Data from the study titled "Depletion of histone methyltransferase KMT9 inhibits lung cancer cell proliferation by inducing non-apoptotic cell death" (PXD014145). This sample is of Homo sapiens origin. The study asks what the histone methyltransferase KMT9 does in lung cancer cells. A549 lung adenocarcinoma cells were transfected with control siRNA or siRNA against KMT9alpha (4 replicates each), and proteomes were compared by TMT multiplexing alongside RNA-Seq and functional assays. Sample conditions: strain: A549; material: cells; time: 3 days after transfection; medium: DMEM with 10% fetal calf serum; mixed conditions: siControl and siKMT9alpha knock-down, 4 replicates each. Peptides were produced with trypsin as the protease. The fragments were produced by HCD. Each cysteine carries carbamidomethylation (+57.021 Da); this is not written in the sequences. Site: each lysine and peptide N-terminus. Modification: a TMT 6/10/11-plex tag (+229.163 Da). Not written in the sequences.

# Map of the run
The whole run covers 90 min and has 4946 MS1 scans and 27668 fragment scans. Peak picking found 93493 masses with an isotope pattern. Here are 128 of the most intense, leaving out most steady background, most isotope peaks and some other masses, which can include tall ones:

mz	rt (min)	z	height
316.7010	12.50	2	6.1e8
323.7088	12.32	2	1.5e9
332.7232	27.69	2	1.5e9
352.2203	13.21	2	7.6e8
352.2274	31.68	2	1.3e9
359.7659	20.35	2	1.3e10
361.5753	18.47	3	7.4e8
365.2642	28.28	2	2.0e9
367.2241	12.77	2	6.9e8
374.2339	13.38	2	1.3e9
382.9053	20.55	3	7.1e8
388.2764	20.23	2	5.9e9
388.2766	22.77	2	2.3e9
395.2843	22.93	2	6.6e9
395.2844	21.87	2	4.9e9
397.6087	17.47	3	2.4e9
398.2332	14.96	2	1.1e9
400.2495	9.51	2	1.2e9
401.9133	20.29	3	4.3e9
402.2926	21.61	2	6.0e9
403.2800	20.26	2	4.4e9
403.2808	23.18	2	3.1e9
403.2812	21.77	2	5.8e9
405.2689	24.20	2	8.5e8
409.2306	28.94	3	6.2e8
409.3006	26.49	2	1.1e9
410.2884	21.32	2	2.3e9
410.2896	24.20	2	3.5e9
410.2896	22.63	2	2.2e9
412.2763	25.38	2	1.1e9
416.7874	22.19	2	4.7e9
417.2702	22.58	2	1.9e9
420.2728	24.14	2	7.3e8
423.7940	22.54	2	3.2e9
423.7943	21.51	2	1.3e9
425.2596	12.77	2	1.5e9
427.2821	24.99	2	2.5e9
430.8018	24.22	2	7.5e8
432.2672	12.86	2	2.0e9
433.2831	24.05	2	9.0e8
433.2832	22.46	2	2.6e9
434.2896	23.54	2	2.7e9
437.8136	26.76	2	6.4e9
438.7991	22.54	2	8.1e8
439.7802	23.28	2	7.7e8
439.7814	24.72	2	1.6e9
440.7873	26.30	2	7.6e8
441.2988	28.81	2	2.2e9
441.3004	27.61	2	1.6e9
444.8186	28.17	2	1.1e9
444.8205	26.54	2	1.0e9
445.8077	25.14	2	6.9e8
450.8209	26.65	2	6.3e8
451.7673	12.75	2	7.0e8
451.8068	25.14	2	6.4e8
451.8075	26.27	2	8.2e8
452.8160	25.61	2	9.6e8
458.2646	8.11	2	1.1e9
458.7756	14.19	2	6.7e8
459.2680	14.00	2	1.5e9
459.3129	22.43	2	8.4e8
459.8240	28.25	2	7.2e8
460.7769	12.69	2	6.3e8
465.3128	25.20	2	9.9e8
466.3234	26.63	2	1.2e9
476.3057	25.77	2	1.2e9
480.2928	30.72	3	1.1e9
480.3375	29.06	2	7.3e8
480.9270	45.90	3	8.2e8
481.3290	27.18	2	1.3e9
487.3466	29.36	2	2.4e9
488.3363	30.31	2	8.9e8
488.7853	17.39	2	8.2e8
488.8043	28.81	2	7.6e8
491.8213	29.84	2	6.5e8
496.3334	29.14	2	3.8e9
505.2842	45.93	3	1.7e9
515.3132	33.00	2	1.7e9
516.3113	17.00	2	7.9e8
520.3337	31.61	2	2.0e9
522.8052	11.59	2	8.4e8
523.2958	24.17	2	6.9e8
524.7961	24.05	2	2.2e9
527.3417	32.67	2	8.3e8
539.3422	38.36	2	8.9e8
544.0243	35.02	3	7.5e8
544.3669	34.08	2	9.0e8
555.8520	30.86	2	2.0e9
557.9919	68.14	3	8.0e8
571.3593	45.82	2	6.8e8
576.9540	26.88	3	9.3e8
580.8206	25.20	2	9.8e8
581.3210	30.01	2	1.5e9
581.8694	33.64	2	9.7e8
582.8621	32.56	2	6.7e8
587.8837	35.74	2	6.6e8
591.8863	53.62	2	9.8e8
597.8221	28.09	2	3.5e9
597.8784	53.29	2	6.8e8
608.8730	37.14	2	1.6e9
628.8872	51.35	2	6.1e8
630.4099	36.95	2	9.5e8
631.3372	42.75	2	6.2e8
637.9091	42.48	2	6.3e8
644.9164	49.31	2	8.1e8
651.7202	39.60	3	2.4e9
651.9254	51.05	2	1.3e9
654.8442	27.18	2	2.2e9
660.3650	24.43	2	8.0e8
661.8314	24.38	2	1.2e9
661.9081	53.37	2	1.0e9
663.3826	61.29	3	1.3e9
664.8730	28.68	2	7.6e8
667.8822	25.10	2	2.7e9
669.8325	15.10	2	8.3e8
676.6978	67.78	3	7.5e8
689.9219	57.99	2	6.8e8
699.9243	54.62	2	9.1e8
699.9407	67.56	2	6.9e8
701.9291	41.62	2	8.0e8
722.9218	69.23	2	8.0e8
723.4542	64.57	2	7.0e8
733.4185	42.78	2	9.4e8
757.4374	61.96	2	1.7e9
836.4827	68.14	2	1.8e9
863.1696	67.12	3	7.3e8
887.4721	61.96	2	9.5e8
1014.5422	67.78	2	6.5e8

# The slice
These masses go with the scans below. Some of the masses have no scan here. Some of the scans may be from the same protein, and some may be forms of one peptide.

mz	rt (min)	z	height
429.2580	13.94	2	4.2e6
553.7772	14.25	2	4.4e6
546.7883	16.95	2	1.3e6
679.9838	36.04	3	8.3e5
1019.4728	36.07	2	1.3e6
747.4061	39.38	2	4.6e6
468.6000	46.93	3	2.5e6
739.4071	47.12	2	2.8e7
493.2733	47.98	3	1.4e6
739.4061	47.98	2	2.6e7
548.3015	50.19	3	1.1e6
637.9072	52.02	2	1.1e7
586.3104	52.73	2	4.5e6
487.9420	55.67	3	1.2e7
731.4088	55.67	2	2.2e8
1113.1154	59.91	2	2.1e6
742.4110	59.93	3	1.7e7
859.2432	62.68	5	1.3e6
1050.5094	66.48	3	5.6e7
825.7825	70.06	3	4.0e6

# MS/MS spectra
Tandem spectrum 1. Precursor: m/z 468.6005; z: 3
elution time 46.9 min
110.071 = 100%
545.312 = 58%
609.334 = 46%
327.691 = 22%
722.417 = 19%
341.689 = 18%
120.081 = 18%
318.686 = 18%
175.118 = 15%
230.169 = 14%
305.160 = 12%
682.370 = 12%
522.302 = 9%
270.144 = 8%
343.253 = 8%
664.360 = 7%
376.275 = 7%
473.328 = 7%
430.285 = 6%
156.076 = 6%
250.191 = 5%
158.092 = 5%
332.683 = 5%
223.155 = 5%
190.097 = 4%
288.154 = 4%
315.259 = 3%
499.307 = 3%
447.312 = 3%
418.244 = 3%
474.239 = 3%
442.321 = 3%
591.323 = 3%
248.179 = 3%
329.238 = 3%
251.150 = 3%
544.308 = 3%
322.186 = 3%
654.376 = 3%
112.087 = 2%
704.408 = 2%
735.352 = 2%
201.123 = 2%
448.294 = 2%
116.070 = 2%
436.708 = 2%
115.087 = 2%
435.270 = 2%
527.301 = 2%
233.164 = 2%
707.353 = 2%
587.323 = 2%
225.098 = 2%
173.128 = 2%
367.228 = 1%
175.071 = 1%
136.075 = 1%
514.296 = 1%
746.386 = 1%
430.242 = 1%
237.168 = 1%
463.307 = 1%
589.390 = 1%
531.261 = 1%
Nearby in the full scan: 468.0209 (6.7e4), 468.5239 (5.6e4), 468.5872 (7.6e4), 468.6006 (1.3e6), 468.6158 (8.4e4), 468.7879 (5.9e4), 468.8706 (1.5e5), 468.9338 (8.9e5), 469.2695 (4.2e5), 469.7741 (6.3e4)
Shortlist:
- LSN[+0.9840]HISSLFR (99%)
Annotation: 110.071 = H immonium; 112.087 = R-17 immonium; 120.081 = F immonium; 158.092 = y1-17; 173.128 = internal-IS-28; 175.071 = internal-SS; 175.118 = y1; 201.123 = internal-IS; 223.155 = internal-HI-28; 230.169 = tag ion; 251.150 = internal-HI; 270.144 = internal-ISS-18; 288.154 = internal-ISS; 305.160 = y2-17; 315.259 = a1; 322.186 = y2; 332.683 = b4-18^2; 341.689 = b4^2; 343.253 = b1; 418.244 = y3-17; 430.242 = y7^2; 430.285 = b2; 435.270 = y3; 522.302 = y4; 527.301 = b3-18; 545.312 = b3; 591.323 = y5-18; 609.334 = y5; 654.376 = a4; 664.360 = b4-18; 682.370 = b4; 704.408 = y6-18; 722.417 = y6

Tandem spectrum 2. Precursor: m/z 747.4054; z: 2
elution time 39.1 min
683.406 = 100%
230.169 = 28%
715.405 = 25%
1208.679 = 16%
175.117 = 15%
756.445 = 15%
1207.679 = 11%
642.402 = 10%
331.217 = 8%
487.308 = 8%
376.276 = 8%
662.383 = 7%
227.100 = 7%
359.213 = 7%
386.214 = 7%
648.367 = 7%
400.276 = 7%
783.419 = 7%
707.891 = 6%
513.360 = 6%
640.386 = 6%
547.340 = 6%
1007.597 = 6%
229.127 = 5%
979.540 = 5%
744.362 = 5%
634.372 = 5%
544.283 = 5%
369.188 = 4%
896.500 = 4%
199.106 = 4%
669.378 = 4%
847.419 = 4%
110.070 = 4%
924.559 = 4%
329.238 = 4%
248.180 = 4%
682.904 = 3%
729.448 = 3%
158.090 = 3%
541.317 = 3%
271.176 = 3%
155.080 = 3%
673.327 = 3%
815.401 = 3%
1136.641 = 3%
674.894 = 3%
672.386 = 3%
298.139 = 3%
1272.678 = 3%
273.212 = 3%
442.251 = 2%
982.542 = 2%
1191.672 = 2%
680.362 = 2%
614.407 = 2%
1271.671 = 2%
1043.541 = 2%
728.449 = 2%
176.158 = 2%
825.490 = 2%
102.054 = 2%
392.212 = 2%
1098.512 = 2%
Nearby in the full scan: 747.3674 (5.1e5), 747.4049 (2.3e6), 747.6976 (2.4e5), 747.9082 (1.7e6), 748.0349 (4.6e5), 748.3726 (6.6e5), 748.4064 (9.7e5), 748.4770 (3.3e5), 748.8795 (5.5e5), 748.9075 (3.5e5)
Shortlist:
- EM[+15.9949]VQNLM[+15.9949]VLR (90%)
Annotation: 102.054 = E immonium; 158.090 = y1-17; 175.117 = y1; 230.169 = tag ion; 271.176 = y2-17; 331.217 = a1; 359.213 = b1; 442.251 = b2-64; 541.317 = b3-64; 669.378 = b4-64; 715.405 = precursor-64^2; 783.419 = b5-64; 825.490 = y7-64; 847.419 = b5; 896.500 = b6-64; 924.559 = y8-64; 1043.541 = b7-64

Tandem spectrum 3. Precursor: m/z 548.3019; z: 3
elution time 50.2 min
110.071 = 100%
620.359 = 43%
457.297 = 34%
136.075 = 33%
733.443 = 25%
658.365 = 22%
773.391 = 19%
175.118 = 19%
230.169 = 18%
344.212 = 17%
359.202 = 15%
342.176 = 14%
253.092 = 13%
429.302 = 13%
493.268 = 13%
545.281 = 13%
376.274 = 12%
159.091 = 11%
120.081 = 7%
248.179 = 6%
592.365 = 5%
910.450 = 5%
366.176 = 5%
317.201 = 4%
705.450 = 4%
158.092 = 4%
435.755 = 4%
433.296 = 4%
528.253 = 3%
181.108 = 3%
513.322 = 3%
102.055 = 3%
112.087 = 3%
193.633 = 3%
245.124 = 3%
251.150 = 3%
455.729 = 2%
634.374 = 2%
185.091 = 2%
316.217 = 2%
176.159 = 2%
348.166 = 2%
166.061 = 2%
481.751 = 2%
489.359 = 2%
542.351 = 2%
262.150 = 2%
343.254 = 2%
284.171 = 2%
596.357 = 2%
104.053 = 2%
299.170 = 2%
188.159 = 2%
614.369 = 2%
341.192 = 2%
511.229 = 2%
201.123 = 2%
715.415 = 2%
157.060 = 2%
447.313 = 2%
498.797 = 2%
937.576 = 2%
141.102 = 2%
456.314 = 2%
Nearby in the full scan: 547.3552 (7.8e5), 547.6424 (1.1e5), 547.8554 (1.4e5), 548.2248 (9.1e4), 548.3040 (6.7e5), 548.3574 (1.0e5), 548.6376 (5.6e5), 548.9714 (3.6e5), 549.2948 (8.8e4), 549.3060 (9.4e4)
Shortlist:
- NIYLHDIWPSR (99%)
Annotation: 110.071 = H immonium; 112.087 = R-17 immonium; 136.075 = Y immonium; 158.092 = y1-17; 159.091 = W immonium; 175.118 = y1; 185.091 = internal-PS; 230.169 = tag ion; 245.124 = y2-17; 251.150 = internal-LH; 253.092 = internal-HD; 262.150 = y2; 316.217 = a1; 341.192 = y3-18; 342.176 = y3-17; 344.212 = b1; 359.202 = y3; 366.176 = internal-LHD; 429.302 = a2; 435.755 = b5^2; 455.729 = y7^2; 457.297 = b2; 493.268 = b6^2; 528.253 = y4-17; 545.281 = y4; 592.365 = a3; 620.359 = b3; 658.365 = y5; 705.450 = a4; 733.443 = b4; 773.391 = y6; 910.450 = y7

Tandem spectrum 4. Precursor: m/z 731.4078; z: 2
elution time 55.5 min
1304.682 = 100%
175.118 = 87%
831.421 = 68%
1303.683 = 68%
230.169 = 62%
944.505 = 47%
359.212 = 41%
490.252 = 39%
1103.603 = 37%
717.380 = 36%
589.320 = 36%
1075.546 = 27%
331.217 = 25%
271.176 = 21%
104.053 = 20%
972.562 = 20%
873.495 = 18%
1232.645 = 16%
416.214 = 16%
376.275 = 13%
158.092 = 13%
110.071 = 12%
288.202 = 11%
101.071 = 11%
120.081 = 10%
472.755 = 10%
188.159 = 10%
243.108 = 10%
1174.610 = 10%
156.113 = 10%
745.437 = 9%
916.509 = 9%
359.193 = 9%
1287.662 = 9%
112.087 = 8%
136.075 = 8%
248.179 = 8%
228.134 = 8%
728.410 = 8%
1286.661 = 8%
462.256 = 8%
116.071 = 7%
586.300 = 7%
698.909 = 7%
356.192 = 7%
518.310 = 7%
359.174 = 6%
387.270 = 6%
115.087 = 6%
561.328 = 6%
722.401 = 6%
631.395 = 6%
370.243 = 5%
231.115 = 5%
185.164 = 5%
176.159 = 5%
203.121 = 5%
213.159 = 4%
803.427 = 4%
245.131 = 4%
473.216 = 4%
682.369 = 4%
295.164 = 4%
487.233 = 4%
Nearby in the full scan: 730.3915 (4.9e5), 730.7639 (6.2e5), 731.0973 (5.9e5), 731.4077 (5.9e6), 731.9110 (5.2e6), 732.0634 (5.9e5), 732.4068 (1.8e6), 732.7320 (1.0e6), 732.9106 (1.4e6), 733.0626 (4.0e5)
Shortlist:
- EMVQNLMVLR (99%)
Annotation: 101.071 = Q immonium; 104.053 = M immonium; 112.087 = R-17 immonium; 158.092 = y1-17; 175.118 = y1; 185.164 = internal-VL-28; 203.121 = internal-MV-28; 213.159 = internal-VL; 228.134 = internal-VQ; 230.169 = tag ion; 231.115 = internal-MV; 243.108 = internal-QN; 245.131 = internal-LM; 271.176 = y2-17; 288.202 = y2; 331.217 = a1; 356.192 = internal-QNL; 359.174 = internal-MVQ; 359.212 = b1; 370.243 = y3-17; 387.270 = y3; 462.256 = a2; 473.216 = internal-MVQN; 487.233 = internal-QNLM; 490.252 = b2; 518.310 = y4; 561.328 = a3; 589.320 = b3; 631.395 = y5; 717.380 = b4; 722.401 = precursor-18^2; 728.410 = y6-17; 745.437 = y6; 803.427 = a5; 831.421 = b5; 873.495 = y7; 916.509 = a6; 944.505 = b6; 972.562 = y8; 1075.546 = b7; 1103.603 = y9; 1174.610 = b8

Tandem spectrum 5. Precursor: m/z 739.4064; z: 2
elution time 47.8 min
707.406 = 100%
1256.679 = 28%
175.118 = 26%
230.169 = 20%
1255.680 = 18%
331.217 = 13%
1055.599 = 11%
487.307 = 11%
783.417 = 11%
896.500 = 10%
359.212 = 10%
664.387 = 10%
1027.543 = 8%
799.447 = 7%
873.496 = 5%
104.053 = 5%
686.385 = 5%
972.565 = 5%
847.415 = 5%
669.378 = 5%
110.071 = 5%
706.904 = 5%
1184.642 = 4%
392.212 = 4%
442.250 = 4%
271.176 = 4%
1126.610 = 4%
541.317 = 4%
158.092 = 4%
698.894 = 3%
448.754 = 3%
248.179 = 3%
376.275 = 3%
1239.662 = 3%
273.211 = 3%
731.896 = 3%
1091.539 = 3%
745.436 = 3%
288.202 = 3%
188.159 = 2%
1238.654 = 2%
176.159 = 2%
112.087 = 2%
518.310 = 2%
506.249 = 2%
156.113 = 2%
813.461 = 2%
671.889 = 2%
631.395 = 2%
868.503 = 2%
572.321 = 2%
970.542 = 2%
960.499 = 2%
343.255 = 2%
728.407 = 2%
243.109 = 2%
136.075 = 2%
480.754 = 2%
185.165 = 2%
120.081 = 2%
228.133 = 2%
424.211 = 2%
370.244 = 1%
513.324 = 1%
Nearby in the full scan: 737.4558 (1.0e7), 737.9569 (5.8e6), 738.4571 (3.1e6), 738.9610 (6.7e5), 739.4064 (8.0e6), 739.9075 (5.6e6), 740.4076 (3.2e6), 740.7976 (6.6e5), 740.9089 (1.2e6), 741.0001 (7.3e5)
Compared with scan 2, the neutral mass is about 16.00 Da lighter. The peaks in common include scan 2's b1, b5 and y1.
Shortlist:
- EM[+15.9949]VQNLMVLR (99%)
Annotation: 104.053 = M immonium; 112.087 = R-17 immonium; 158.092 = y1-17; 175.118 = y1; 230.169 = tag ion; 271.176 = y2-17; 288.202 = y2; 331.217 = a1; 359.212 = b1; 370.244 = y3-17; 442.250 = b2-64; 506.249 = b2; 518.310 = y4; 541.317 = b3-64; 631.395 = y5; 669.378 = b4-64; 707.406 = precursor-64^2; 728.407 = y6-17; 745.436 = y6; 783.417 = b5-64; 847.415 = b5; 873.496 = y7; 896.500 = b6-64; 960.499 = b6; 972.565 = y8; 1027.543 = b7-64; 1055.599 = y9-64; 1091.539 = b7; 1126.610 = b8-64

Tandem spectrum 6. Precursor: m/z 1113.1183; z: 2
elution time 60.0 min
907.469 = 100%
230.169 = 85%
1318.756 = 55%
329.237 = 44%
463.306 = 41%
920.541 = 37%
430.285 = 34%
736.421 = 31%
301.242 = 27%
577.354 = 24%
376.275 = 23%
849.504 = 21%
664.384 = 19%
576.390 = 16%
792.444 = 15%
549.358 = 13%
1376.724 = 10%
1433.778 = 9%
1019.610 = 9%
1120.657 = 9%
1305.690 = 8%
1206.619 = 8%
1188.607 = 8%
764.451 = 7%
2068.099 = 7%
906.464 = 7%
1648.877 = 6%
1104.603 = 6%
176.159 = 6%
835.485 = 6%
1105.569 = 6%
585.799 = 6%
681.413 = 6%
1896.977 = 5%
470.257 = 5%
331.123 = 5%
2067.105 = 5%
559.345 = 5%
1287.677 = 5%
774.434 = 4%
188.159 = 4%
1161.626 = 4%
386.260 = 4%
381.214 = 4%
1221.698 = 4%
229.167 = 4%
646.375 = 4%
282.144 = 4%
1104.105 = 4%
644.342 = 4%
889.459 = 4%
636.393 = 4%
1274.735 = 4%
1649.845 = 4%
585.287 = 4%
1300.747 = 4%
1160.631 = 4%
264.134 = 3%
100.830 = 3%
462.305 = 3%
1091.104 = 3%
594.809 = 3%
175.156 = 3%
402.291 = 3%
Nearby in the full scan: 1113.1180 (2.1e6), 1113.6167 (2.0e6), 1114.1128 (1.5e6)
Shortlist:
- VTFSQDPTTVALCISK (99%)
Annotation: 230.169 = tag ion; 301.242 = a1; 329.237 = b1; 331.123 = internal-SQD; 376.275 = y1; 402.291 = a2; 430.285 = b2; 463.306 = y2; 470.257 = internal-PTTVA; 549.358 = a3; 559.345 = b3-18; 576.390 = y3; 577.354 = b3; 636.393 = a4; 646.375 = b4-18; 664.384 = b4; 736.421 = y4; 764.451 = a5; 774.434 = b5-18; 792.444 = b5; 849.504 = y5; 889.459 = b6-18; 907.469 = b6; 920.541 = y6; 1019.610 = y7; 1104.105 = precursor-18^2; 1104.603 = precursor-17^2; 1105.569 = b8; 1120.657 = y8; 1188.607 = b9-18; 1206.619 = b9; 1221.698 = y9; 1287.677 = b10-18; 1300.747 = y10-18; 1305.690 = b10; 1318.756 = y10; 1376.724 = b11; 1433.778 = y11; 1648.877 = y13; 1649.845 = b13; 1896.977 = y15

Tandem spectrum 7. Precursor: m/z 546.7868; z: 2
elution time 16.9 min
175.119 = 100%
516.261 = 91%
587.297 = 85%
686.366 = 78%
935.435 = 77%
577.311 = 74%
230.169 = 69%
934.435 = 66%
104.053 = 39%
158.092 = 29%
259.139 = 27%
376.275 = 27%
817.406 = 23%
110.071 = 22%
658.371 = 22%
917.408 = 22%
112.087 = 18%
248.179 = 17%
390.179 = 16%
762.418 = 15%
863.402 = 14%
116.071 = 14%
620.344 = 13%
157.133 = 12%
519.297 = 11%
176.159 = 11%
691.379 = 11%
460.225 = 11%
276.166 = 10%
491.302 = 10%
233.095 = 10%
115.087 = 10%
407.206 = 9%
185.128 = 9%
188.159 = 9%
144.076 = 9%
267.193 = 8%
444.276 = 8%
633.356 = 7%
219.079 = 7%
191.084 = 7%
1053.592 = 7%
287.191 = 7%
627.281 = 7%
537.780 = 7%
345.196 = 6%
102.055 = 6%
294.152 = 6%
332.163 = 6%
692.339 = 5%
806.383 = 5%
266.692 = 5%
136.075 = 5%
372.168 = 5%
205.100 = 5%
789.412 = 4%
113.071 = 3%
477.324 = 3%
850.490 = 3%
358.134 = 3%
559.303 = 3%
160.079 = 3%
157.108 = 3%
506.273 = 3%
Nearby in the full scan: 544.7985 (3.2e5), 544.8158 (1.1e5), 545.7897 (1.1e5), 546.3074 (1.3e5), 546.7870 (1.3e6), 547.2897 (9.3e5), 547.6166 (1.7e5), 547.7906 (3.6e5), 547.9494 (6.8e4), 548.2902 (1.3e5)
Shortlist:
- GNDAVMTR (99%)
Annotation: 104.053 = M immonium; 112.087 = R-17 immonium; 157.108 = y1-18; 158.092 = y1-17; 175.119 = y1; 205.100 = internal-MT-28; 230.169 = tag ion; 233.095 = internal-MT; 259.139 = y2-17; 276.166 = y2; 287.191 = b1; 332.163 = internal-VMT; 390.179 = y3-17; 407.206 = y3; 506.273 = y4; 516.261 = b3; 537.780 = precursor-18^2; 559.303 = y5-18; 577.311 = y5; 587.297 = b4; 658.371 = a5; 686.366 = b5; 692.339 = y6; 789.412 = a6; 806.383 = y7; 817.406 = b6

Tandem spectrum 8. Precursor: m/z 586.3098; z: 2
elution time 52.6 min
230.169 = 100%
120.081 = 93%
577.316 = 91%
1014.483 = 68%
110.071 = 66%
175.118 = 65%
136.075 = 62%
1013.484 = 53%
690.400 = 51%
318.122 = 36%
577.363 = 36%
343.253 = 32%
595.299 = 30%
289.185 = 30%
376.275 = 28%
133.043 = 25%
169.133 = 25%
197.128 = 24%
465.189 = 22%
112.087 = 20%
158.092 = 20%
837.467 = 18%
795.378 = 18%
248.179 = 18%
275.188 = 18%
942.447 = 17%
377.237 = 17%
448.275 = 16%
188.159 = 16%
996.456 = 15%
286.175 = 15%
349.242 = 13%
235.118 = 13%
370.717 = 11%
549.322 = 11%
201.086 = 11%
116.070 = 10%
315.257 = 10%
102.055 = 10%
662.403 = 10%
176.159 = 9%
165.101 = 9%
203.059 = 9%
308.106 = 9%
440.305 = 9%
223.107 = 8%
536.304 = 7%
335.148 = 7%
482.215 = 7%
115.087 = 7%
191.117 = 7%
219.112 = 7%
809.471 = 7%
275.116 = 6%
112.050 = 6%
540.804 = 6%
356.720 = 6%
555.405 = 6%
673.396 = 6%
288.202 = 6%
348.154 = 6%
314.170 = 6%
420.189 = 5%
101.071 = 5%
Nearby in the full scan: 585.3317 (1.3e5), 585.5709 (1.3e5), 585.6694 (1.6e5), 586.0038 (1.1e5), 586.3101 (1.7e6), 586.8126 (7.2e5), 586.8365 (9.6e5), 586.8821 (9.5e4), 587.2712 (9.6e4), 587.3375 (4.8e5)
Shortlist:
- FAEIFCR (99%)
Annotation: 102.055 = E immonium; 112.087 = R-17 immonium; 120.081 = F immonium; 133.043 = C(cam) immonium; 158.092 = y1-17; 175.118 = y1; 230.169 = tag ion; 314.170 = internal-AEI; 318.122 = y2-17; 335.148 = y2; 349.242 = a1; 377.237 = b1; 448.275 = b2; 465.189 = y3-17; 482.215 = y3; 549.322 = a3; 577.316 = b3; 595.299 = y4; 662.403 = a4; 690.400 = b4; 795.378 = y6; 809.471 = a5; 837.467 = b5

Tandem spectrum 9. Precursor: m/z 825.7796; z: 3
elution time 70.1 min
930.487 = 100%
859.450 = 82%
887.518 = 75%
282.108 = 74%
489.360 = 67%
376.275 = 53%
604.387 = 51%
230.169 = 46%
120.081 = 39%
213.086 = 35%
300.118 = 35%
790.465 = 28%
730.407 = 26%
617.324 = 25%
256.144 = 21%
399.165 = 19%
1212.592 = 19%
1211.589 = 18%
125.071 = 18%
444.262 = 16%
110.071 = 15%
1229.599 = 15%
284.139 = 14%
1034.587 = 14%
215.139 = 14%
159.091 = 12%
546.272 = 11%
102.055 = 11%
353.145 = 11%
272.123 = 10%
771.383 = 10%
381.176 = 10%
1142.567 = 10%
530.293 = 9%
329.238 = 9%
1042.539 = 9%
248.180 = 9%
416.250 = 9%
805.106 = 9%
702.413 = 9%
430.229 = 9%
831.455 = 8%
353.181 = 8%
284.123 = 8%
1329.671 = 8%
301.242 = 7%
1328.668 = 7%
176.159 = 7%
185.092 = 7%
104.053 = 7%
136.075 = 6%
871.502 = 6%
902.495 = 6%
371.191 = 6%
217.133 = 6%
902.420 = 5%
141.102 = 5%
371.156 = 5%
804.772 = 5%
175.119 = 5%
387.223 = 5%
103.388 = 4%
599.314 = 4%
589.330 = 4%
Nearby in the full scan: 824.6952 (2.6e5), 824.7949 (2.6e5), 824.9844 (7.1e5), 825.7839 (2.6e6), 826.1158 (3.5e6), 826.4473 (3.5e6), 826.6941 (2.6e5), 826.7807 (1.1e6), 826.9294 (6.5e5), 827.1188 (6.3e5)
Shortlist:
- WNSLEAPDSVLFPWDLK (99%)
Annotation: 102.055 = E immonium; 120.081 = F immonium; 159.091 = W immonium; 185.092 = internal-PD-28; 213.086 = internal-PD; 230.169 = tag ion; 256.144 = internal-PW-28; 282.108 = internal-PDS-18; 284.123 = internal-APD; 284.139 = internal-PW; 300.118 = internal-PDS; 371.156 = internal-APDS; 376.275 = y1; 387.223 = y4-17^2; 399.165 = internal-PWD; 416.250 = b1; 444.262 = y5^2; 489.360 = y2; 530.293 = b2; 589.330 = a3; 599.314 = b3-18; 604.387 = y3; 617.324 = b3; 702.413 = a4; 730.407 = b4; 790.465 = y4; 831.455 = a5; 859.450 = b5; 887.518 = y5; 902.495 = a6; 930.487 = b6; 1034.587 = y6; 1142.567 = b8; 1211.589 = b9-18; 1212.592 = b9-18 isotope; 1229.599 = b9; 1328.668 = b10; 1329.671 = b10 isotope

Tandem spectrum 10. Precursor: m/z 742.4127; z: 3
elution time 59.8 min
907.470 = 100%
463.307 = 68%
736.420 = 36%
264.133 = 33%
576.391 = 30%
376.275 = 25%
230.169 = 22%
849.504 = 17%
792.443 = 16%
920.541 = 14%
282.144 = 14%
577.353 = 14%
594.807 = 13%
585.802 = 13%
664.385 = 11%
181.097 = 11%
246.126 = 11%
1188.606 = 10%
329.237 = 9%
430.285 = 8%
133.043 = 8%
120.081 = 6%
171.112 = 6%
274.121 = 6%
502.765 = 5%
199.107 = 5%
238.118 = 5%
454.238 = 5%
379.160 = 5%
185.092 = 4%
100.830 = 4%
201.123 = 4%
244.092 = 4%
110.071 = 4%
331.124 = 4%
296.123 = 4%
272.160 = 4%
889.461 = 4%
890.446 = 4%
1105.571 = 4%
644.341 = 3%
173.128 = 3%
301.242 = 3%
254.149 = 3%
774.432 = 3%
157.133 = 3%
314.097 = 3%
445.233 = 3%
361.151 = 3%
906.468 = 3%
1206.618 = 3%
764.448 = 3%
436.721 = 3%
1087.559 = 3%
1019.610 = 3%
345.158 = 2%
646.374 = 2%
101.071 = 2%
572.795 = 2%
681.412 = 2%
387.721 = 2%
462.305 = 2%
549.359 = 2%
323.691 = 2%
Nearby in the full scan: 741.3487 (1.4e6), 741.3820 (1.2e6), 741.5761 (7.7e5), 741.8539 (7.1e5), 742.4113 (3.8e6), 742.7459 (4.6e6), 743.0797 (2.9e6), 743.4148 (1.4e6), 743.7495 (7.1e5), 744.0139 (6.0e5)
The same neutral mass as scan 6, in a different charge state and at about the same time. Recurring here: scan 6's b9, y1, y2, y3, y4, y5, y6 and y7.
Shortlist:
- VTFSQDPTTVALCISK (99%)
Annotation: 101.071 = Q immonium; 120.081 = F immonium; 133.043 = C(cam) immonium; 171.112 = internal-VA; 173.128 = internal-TV-28; 181.097 = internal-PT-18; 199.107 = internal-PT; 201.123 = internal-TV; 230.169 = tag ion; 244.092 = internal-QD; 246.126 = internal-LC-28; 254.149 = internal-TVA-18; 272.160 = internal-TVA; 274.121 = internal-LC; 301.242 = a1; 329.237 = b1; 331.124 = internal-SQD; 345.158 = internal-ALC; 361.151 = internal-CIS; 376.275 = y1; 430.285 = b2; 463.307 = y2; 549.359 = a3; 576.391 = y3; 577.353 = b3; 646.374 = b4-18; 664.385 = b4; 736.420 = y4; 764.448 = a5; 774.432 = b5-18; 792.443 = b5; 849.504 = y5; 889.461 = b6-18; 890.446 = b6-17; 907.470 = b6; 920.541 = y6; 1019.610 = y7; 1087.559 = b8-18; 1105.571 = b8; 1188.606 = b9-18; 1206.618 = b9

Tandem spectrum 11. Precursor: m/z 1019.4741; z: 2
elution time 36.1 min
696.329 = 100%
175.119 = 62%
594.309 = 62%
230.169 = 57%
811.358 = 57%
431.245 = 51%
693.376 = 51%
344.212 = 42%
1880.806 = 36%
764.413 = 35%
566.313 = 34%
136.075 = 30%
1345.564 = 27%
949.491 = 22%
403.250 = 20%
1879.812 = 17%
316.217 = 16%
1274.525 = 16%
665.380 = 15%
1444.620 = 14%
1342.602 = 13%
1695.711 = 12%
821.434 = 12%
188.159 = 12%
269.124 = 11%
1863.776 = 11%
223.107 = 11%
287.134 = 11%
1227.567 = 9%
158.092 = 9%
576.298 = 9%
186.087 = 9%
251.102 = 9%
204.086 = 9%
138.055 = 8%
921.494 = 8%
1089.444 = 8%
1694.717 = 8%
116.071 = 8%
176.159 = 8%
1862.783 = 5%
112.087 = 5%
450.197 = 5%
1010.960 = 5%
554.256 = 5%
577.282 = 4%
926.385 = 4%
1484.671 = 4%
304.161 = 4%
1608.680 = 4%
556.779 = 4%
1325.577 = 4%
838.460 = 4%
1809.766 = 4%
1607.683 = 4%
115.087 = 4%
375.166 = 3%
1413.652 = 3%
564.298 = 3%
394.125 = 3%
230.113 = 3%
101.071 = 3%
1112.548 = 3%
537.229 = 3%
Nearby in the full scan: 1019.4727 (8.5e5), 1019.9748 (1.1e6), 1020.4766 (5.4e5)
Shortlist:
- NSYVAGQYDDAASYQ[+0.9840]R (99%)
Annotation: 101.071 = Q immonium; 112.087 = R-17 immonium; 136.075 = Y immonium; 158.092 = y1-17; 175.119 = y1; 186.087 = internal-GQ; 223.107 = internal-SY-28; 230.113 = internal-AAS; 230.169 = tag ion; 251.102 = internal-SY; 287.134 = y2-17; 304.161 = y2; 316.217 = a1; 344.212 = b1; 394.125 = internal-YDD; 403.250 = a2; 431.245 = b2; 450.197 = y3-17; 537.229 = y4-17; 554.256 = y4; 566.313 = a3; 576.298 = b3-18; 577.282 = b3-17; 594.309 = b3; 665.380 = a4; 693.376 = b4; 696.329 = y6; 764.413 = b5; 811.358 = y7; 821.434 = b6; 921.494 = a7; 926.385 = y8; 949.491 = b7; 1010.960 = precursor-17^2; 1089.444 = y9; 1112.548 = b8; 1227.567 = b9; 1274.525 = y11; 1325.577 = b10-17; 1342.602 = b10; 1345.564 = y12; 1413.652 = b11; 1444.620 = y13; 1484.671 = b12; 1607.683 = y14; 1608.680 = y14 isotope; 1694.717 = y15; 1695.711 = y15 isotope

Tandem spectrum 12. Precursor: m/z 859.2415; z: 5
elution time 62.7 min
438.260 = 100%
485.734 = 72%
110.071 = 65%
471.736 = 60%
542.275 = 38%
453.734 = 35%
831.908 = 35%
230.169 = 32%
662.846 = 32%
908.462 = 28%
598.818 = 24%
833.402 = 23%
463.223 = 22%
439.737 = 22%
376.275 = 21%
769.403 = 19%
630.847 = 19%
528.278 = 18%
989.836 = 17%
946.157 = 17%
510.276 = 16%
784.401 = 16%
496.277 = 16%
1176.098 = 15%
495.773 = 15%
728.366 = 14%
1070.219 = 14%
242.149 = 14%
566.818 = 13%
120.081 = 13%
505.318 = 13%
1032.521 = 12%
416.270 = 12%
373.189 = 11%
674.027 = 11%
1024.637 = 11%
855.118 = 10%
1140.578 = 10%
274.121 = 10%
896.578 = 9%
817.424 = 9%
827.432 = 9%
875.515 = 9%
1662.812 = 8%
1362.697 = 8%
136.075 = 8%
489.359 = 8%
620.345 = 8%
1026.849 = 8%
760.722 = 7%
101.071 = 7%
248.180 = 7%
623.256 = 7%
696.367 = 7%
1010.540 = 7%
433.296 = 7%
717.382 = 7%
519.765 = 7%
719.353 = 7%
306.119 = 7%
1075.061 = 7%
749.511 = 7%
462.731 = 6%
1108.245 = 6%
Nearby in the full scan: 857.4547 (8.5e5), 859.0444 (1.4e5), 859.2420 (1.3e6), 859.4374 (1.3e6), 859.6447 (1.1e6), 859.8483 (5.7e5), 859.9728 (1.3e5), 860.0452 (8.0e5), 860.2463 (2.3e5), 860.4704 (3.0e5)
Shortlist:
- DVM[+15.9949]QNHLLQMLCLVAMEKPASTNSDDVRDEK as its M+1 isotope (99%)
Annotation: 101.071 = Q immonium; 110.071 = H immonium; 230.169 = tag ion; 242.149 = internal-LQ; 274.121 = internal-LC; 373.189 = internal-LQM; 376.275 = y1; 416.270 = a2; 438.260 = y5^2; 485.734 = b6^2; 495.773 = y6^2; 496.277 = y6^2 isotope; 505.318 = y2; 542.275 = b7^2; 598.818 = b8^2; 620.345 = y3; 662.846 = b9^2; 674.027 = y14^3; 719.353 = b4; 728.366 = b10^2; 760.722 = y16^3; 769.403 = b5-64; 784.401 = y17^3; 817.424 = y18^3; 831.908 = y13^2; 833.402 = b5; 855.118 = y19^3; 875.515 = y5; 908.462 = y20^3; 946.157 = y21^3; 989.836 = y22^3; 1010.540 = y14^2; 1032.521 = y23^3; 1070.219 = y24^3; 1075.061 = y15^2; 1140.578 = y16^2; 1176.098 = y17^2; 1662.812 = y13

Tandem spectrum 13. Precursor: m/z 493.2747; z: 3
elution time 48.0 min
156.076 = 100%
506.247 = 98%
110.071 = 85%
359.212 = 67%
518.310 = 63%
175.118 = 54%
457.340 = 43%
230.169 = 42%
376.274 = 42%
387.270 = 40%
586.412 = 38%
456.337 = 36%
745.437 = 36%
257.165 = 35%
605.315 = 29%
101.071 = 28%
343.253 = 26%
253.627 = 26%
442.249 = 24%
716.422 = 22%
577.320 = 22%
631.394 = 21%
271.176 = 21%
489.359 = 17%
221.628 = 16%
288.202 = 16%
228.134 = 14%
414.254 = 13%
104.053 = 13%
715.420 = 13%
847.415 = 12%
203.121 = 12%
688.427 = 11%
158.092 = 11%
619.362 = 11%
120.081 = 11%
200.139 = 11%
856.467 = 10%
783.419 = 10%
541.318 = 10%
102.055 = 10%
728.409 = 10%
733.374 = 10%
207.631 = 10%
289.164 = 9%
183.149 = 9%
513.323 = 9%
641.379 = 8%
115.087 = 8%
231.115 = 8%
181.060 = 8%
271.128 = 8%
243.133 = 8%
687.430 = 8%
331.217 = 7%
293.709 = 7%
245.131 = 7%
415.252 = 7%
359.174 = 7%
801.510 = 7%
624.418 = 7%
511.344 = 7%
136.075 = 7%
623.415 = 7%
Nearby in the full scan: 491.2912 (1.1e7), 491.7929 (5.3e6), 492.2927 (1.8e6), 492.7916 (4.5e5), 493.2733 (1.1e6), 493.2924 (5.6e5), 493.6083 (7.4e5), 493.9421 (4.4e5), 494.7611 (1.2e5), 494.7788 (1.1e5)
The same neutral mass as scan 5, in a different charge state and at about the same time. Recurring here: scan 5's b1, b2, b5, y1, y2, y4, y5 and y6.
Shortlist:
- EM[+15.9949]VQNLMVLR (99%)
Annotation: 101.071 = Q immonium; 102.055 = E immonium; 104.053 = M immonium; 158.092 = y1-17; 175.118 = y1; 230.169 = tag ion; 271.176 = y2-17; 288.202 = y2; 331.217 = a1; 359.174 = internal-NLM; 359.212 = b1; 387.270 = y3; 442.249 = b2-64; 506.247 = b2; 518.310 = y4; 541.318 = b3-64; 577.320 = a3; 605.315 = b3; 631.394 = y5; 728.409 = y6-17; 733.374 = b4; 745.437 = y6; 783.419 = b5-64; 847.415 = b5; 856.467 = y7-17

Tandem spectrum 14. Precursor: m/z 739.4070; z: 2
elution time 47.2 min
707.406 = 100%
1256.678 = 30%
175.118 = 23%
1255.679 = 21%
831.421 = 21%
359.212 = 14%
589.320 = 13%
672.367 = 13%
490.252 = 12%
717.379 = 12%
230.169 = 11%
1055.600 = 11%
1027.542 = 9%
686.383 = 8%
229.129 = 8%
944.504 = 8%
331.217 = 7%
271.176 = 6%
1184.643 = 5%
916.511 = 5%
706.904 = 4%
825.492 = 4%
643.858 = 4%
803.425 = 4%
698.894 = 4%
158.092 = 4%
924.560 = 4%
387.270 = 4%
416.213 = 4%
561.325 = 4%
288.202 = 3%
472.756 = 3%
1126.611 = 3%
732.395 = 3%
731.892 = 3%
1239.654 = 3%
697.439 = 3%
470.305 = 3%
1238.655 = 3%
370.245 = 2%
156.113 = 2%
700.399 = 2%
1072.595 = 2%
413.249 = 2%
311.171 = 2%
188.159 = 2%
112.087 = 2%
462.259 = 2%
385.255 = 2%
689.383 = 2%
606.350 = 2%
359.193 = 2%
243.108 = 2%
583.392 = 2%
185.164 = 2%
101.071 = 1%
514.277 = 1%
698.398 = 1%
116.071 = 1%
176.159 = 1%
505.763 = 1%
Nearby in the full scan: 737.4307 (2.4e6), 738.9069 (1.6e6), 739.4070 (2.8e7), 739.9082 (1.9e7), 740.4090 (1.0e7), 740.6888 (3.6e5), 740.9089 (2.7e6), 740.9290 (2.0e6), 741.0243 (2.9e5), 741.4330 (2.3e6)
Same precursor as scan 5. A modification may sit on another residue here, which would move the fragments between the two sites. Shared peaks include that scan's b1, y1 and y2.
Shortlist:
- EMVQNLM[+15.9949]VLR (99%)
Annotation: 101.071 = Q immonium; 112.087 = R-17 immonium; 158.092 = y1-17; 175.118 = y1; 230.169 = tag ion; 271.176 = y2-17; 288.202 = y2; 331.217 = a1; 359.212 = b1; 370.245 = y3-17; 387.270 = y3; 462.259 = a2; 470.305 = y4-64; 490.252 = b2; 561.325 = a3; 583.392 = y5-64; 589.320 = b3; 689.383 = a4; 707.406 = precursor-64^2; 717.379 = b4; 803.425 = a5; 825.492 = y7-64; 831.421 = b5; 916.511 = a6; 924.560 = y8-64; 944.504 = b6; 1027.542 = b7-64; 1055.600 = y9-64; 1126.611 = b8-64

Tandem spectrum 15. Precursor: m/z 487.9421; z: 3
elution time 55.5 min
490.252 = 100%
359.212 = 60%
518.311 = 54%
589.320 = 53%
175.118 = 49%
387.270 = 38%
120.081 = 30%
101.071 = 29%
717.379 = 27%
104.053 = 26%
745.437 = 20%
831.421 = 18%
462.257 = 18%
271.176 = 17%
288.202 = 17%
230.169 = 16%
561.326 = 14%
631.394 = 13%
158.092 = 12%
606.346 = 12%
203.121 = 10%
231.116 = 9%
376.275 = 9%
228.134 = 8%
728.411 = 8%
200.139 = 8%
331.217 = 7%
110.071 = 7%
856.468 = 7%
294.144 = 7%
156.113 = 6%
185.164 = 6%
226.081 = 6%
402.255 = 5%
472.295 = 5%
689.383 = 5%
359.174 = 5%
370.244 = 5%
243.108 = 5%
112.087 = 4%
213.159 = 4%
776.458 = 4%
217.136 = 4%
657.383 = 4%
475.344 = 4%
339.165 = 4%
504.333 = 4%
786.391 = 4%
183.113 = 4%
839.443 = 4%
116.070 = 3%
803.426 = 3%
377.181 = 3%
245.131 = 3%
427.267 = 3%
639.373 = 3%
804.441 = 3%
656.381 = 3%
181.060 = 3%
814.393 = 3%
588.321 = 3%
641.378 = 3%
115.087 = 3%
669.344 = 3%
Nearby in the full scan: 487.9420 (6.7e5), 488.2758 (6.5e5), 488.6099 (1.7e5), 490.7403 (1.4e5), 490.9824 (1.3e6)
The same neutral mass as scan 4, at another charge and at about the same time. Shared peaks include scan 4's b4, b5, y1, y2, y3, y4, y5 and y6.
Shortlist:
- EMVQNLMVLR (99%)
Annotation: 101.071 = Q immonium; 104.053 = M immonium; 112.087 = R-17 immonium; 158.092 = y1-17; 175.118 = y1; 185.164 = internal-VL-28; 200.139 = internal-VQ-28; 203.121 = internal-MV-28; 213.159 = internal-VL; 217.136 = internal-LM-28; 228.134 = internal-VQ; 230.169 = tag ion; 231.116 = internal-MV; 243.108 = internal-QN; 245.131 = internal-LM; 271.176 = y2-17; 288.202 = y2; 331.217 = a1; 359.174 = internal-MVQ; 359.212 = b1; 370.244 = y3-17; 387.270 = y3; 462.257 = a2; 490.252 = b2; 518.311 = y4; 561.326 = a3; 589.320 = b3; 631.394 = y5; 689.383 = a4; 717.379 = b4; 728.411 = y6-17; 745.437 = y6; 803.426 = a5; 814.393 = b5-17; 831.421 = b5; 856.468 = y7-17

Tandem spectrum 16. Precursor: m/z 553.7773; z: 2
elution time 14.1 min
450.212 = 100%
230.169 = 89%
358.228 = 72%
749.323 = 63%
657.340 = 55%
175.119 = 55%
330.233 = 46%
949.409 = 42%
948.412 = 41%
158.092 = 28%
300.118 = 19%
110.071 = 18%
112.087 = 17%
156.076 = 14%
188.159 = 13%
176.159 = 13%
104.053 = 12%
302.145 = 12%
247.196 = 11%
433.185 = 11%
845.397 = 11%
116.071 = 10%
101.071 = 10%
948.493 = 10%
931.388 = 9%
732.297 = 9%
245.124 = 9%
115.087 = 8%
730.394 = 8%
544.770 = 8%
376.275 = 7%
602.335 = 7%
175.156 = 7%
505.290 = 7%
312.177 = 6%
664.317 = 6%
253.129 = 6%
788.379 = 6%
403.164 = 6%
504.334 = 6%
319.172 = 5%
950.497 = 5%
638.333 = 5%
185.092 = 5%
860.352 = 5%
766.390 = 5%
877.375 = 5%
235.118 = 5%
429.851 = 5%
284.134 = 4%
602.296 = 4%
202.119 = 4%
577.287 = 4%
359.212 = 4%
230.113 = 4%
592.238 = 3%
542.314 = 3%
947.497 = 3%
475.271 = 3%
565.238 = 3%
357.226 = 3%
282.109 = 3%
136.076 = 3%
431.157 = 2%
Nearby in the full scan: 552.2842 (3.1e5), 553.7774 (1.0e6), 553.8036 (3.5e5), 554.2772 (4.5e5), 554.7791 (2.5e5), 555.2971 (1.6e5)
Shortlist:
- QPSDMGSR (99%)
Annotation: 101.071 = Q immonium; 104.053 = M immonium; 112.087 = R-17 immonium; 158.092 = y1-17; 175.119 = y1; 185.092 = internal-PS; 230.169 = tag ion; 245.124 = y2-17; 282.109 = internal-PSD-18; 300.118 = internal-PSD; 302.145 = y3-17; 319.172 = y3; 330.233 = a1; 358.228 = b1; 431.157 = internal-PSDM; 433.185 = y4-17; 450.212 = y4; 542.314 = b3; 544.770 = precursor-18^2; 565.238 = y5; 657.340 = b4; 732.297 = y7-17; 749.323 = y7; 788.379 = b5; 845.397 = b6

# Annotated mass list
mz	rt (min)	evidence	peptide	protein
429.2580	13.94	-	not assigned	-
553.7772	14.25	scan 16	QPSDMGSR	SIPA1L3
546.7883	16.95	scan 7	GNDAVMTR	IREB2
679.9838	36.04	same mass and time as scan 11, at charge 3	NSYVAGQYDDAASYQ[+0.9840]R	G6PD
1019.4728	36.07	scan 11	NSYVAGQYDDAASYQ[+0.9840]R	G6PD
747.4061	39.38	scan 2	EM[+15.9949]VQNLM[+15.9949]VLR	G6PD
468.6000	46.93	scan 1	LSN[+0.9840]HISSLFR	G6PD
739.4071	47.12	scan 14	EMVQNLM[+15.9949]VLR	G6PD
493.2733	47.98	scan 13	EM[+15.9949]VQNLMVLR	G6PD
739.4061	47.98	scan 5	EM[+15.9949]VQNLMVLR	G6PD
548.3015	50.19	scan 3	NIYLHDIWPSR	IREB2
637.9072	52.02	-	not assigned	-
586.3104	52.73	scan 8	FAEIFCR	SIPA1L3
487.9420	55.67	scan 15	EMVQNLMVLR	G6PD
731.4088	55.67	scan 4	EMVQNLMVLR	G6PD
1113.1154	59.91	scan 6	VTFSQDPTTVALCISK	NECTIN2
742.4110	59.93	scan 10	VTFSQDPTTVALCISK	NECTIN2
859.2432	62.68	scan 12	DVM[+15.9949]QNHLLQMLCLVAMEKPASTNSDDVRDEK as its M+1 isotope	G6PD
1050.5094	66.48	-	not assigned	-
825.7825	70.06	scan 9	WNSLEAPDSVLFPWDLK	IREB2

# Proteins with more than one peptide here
- Scans 1, 2, 4, 5, 11, 12, 13, 14 and 15: 4 peptides of Glucose-6-phosphate 1-dehydrogenase (G6PD, P11413). These scans cover residues 105-120, 183-192, 206-215 and 258-288 of its 515 residues.
- Scans 3, 7 and 9: 3 peptides of Iron-responsive element-binding protein 2 (IREB2, P48200). These scans cover residues 658-668, 698-714 and 789-796 of its 963 residues.
- Scans 8 and 16: 2 peptides of Signal-induced proliferation-associated 1-like protein 3 (SIPA1L3, O60292). These scans cover residues 1401-1408 and 1770-1776 of its 1781 residues.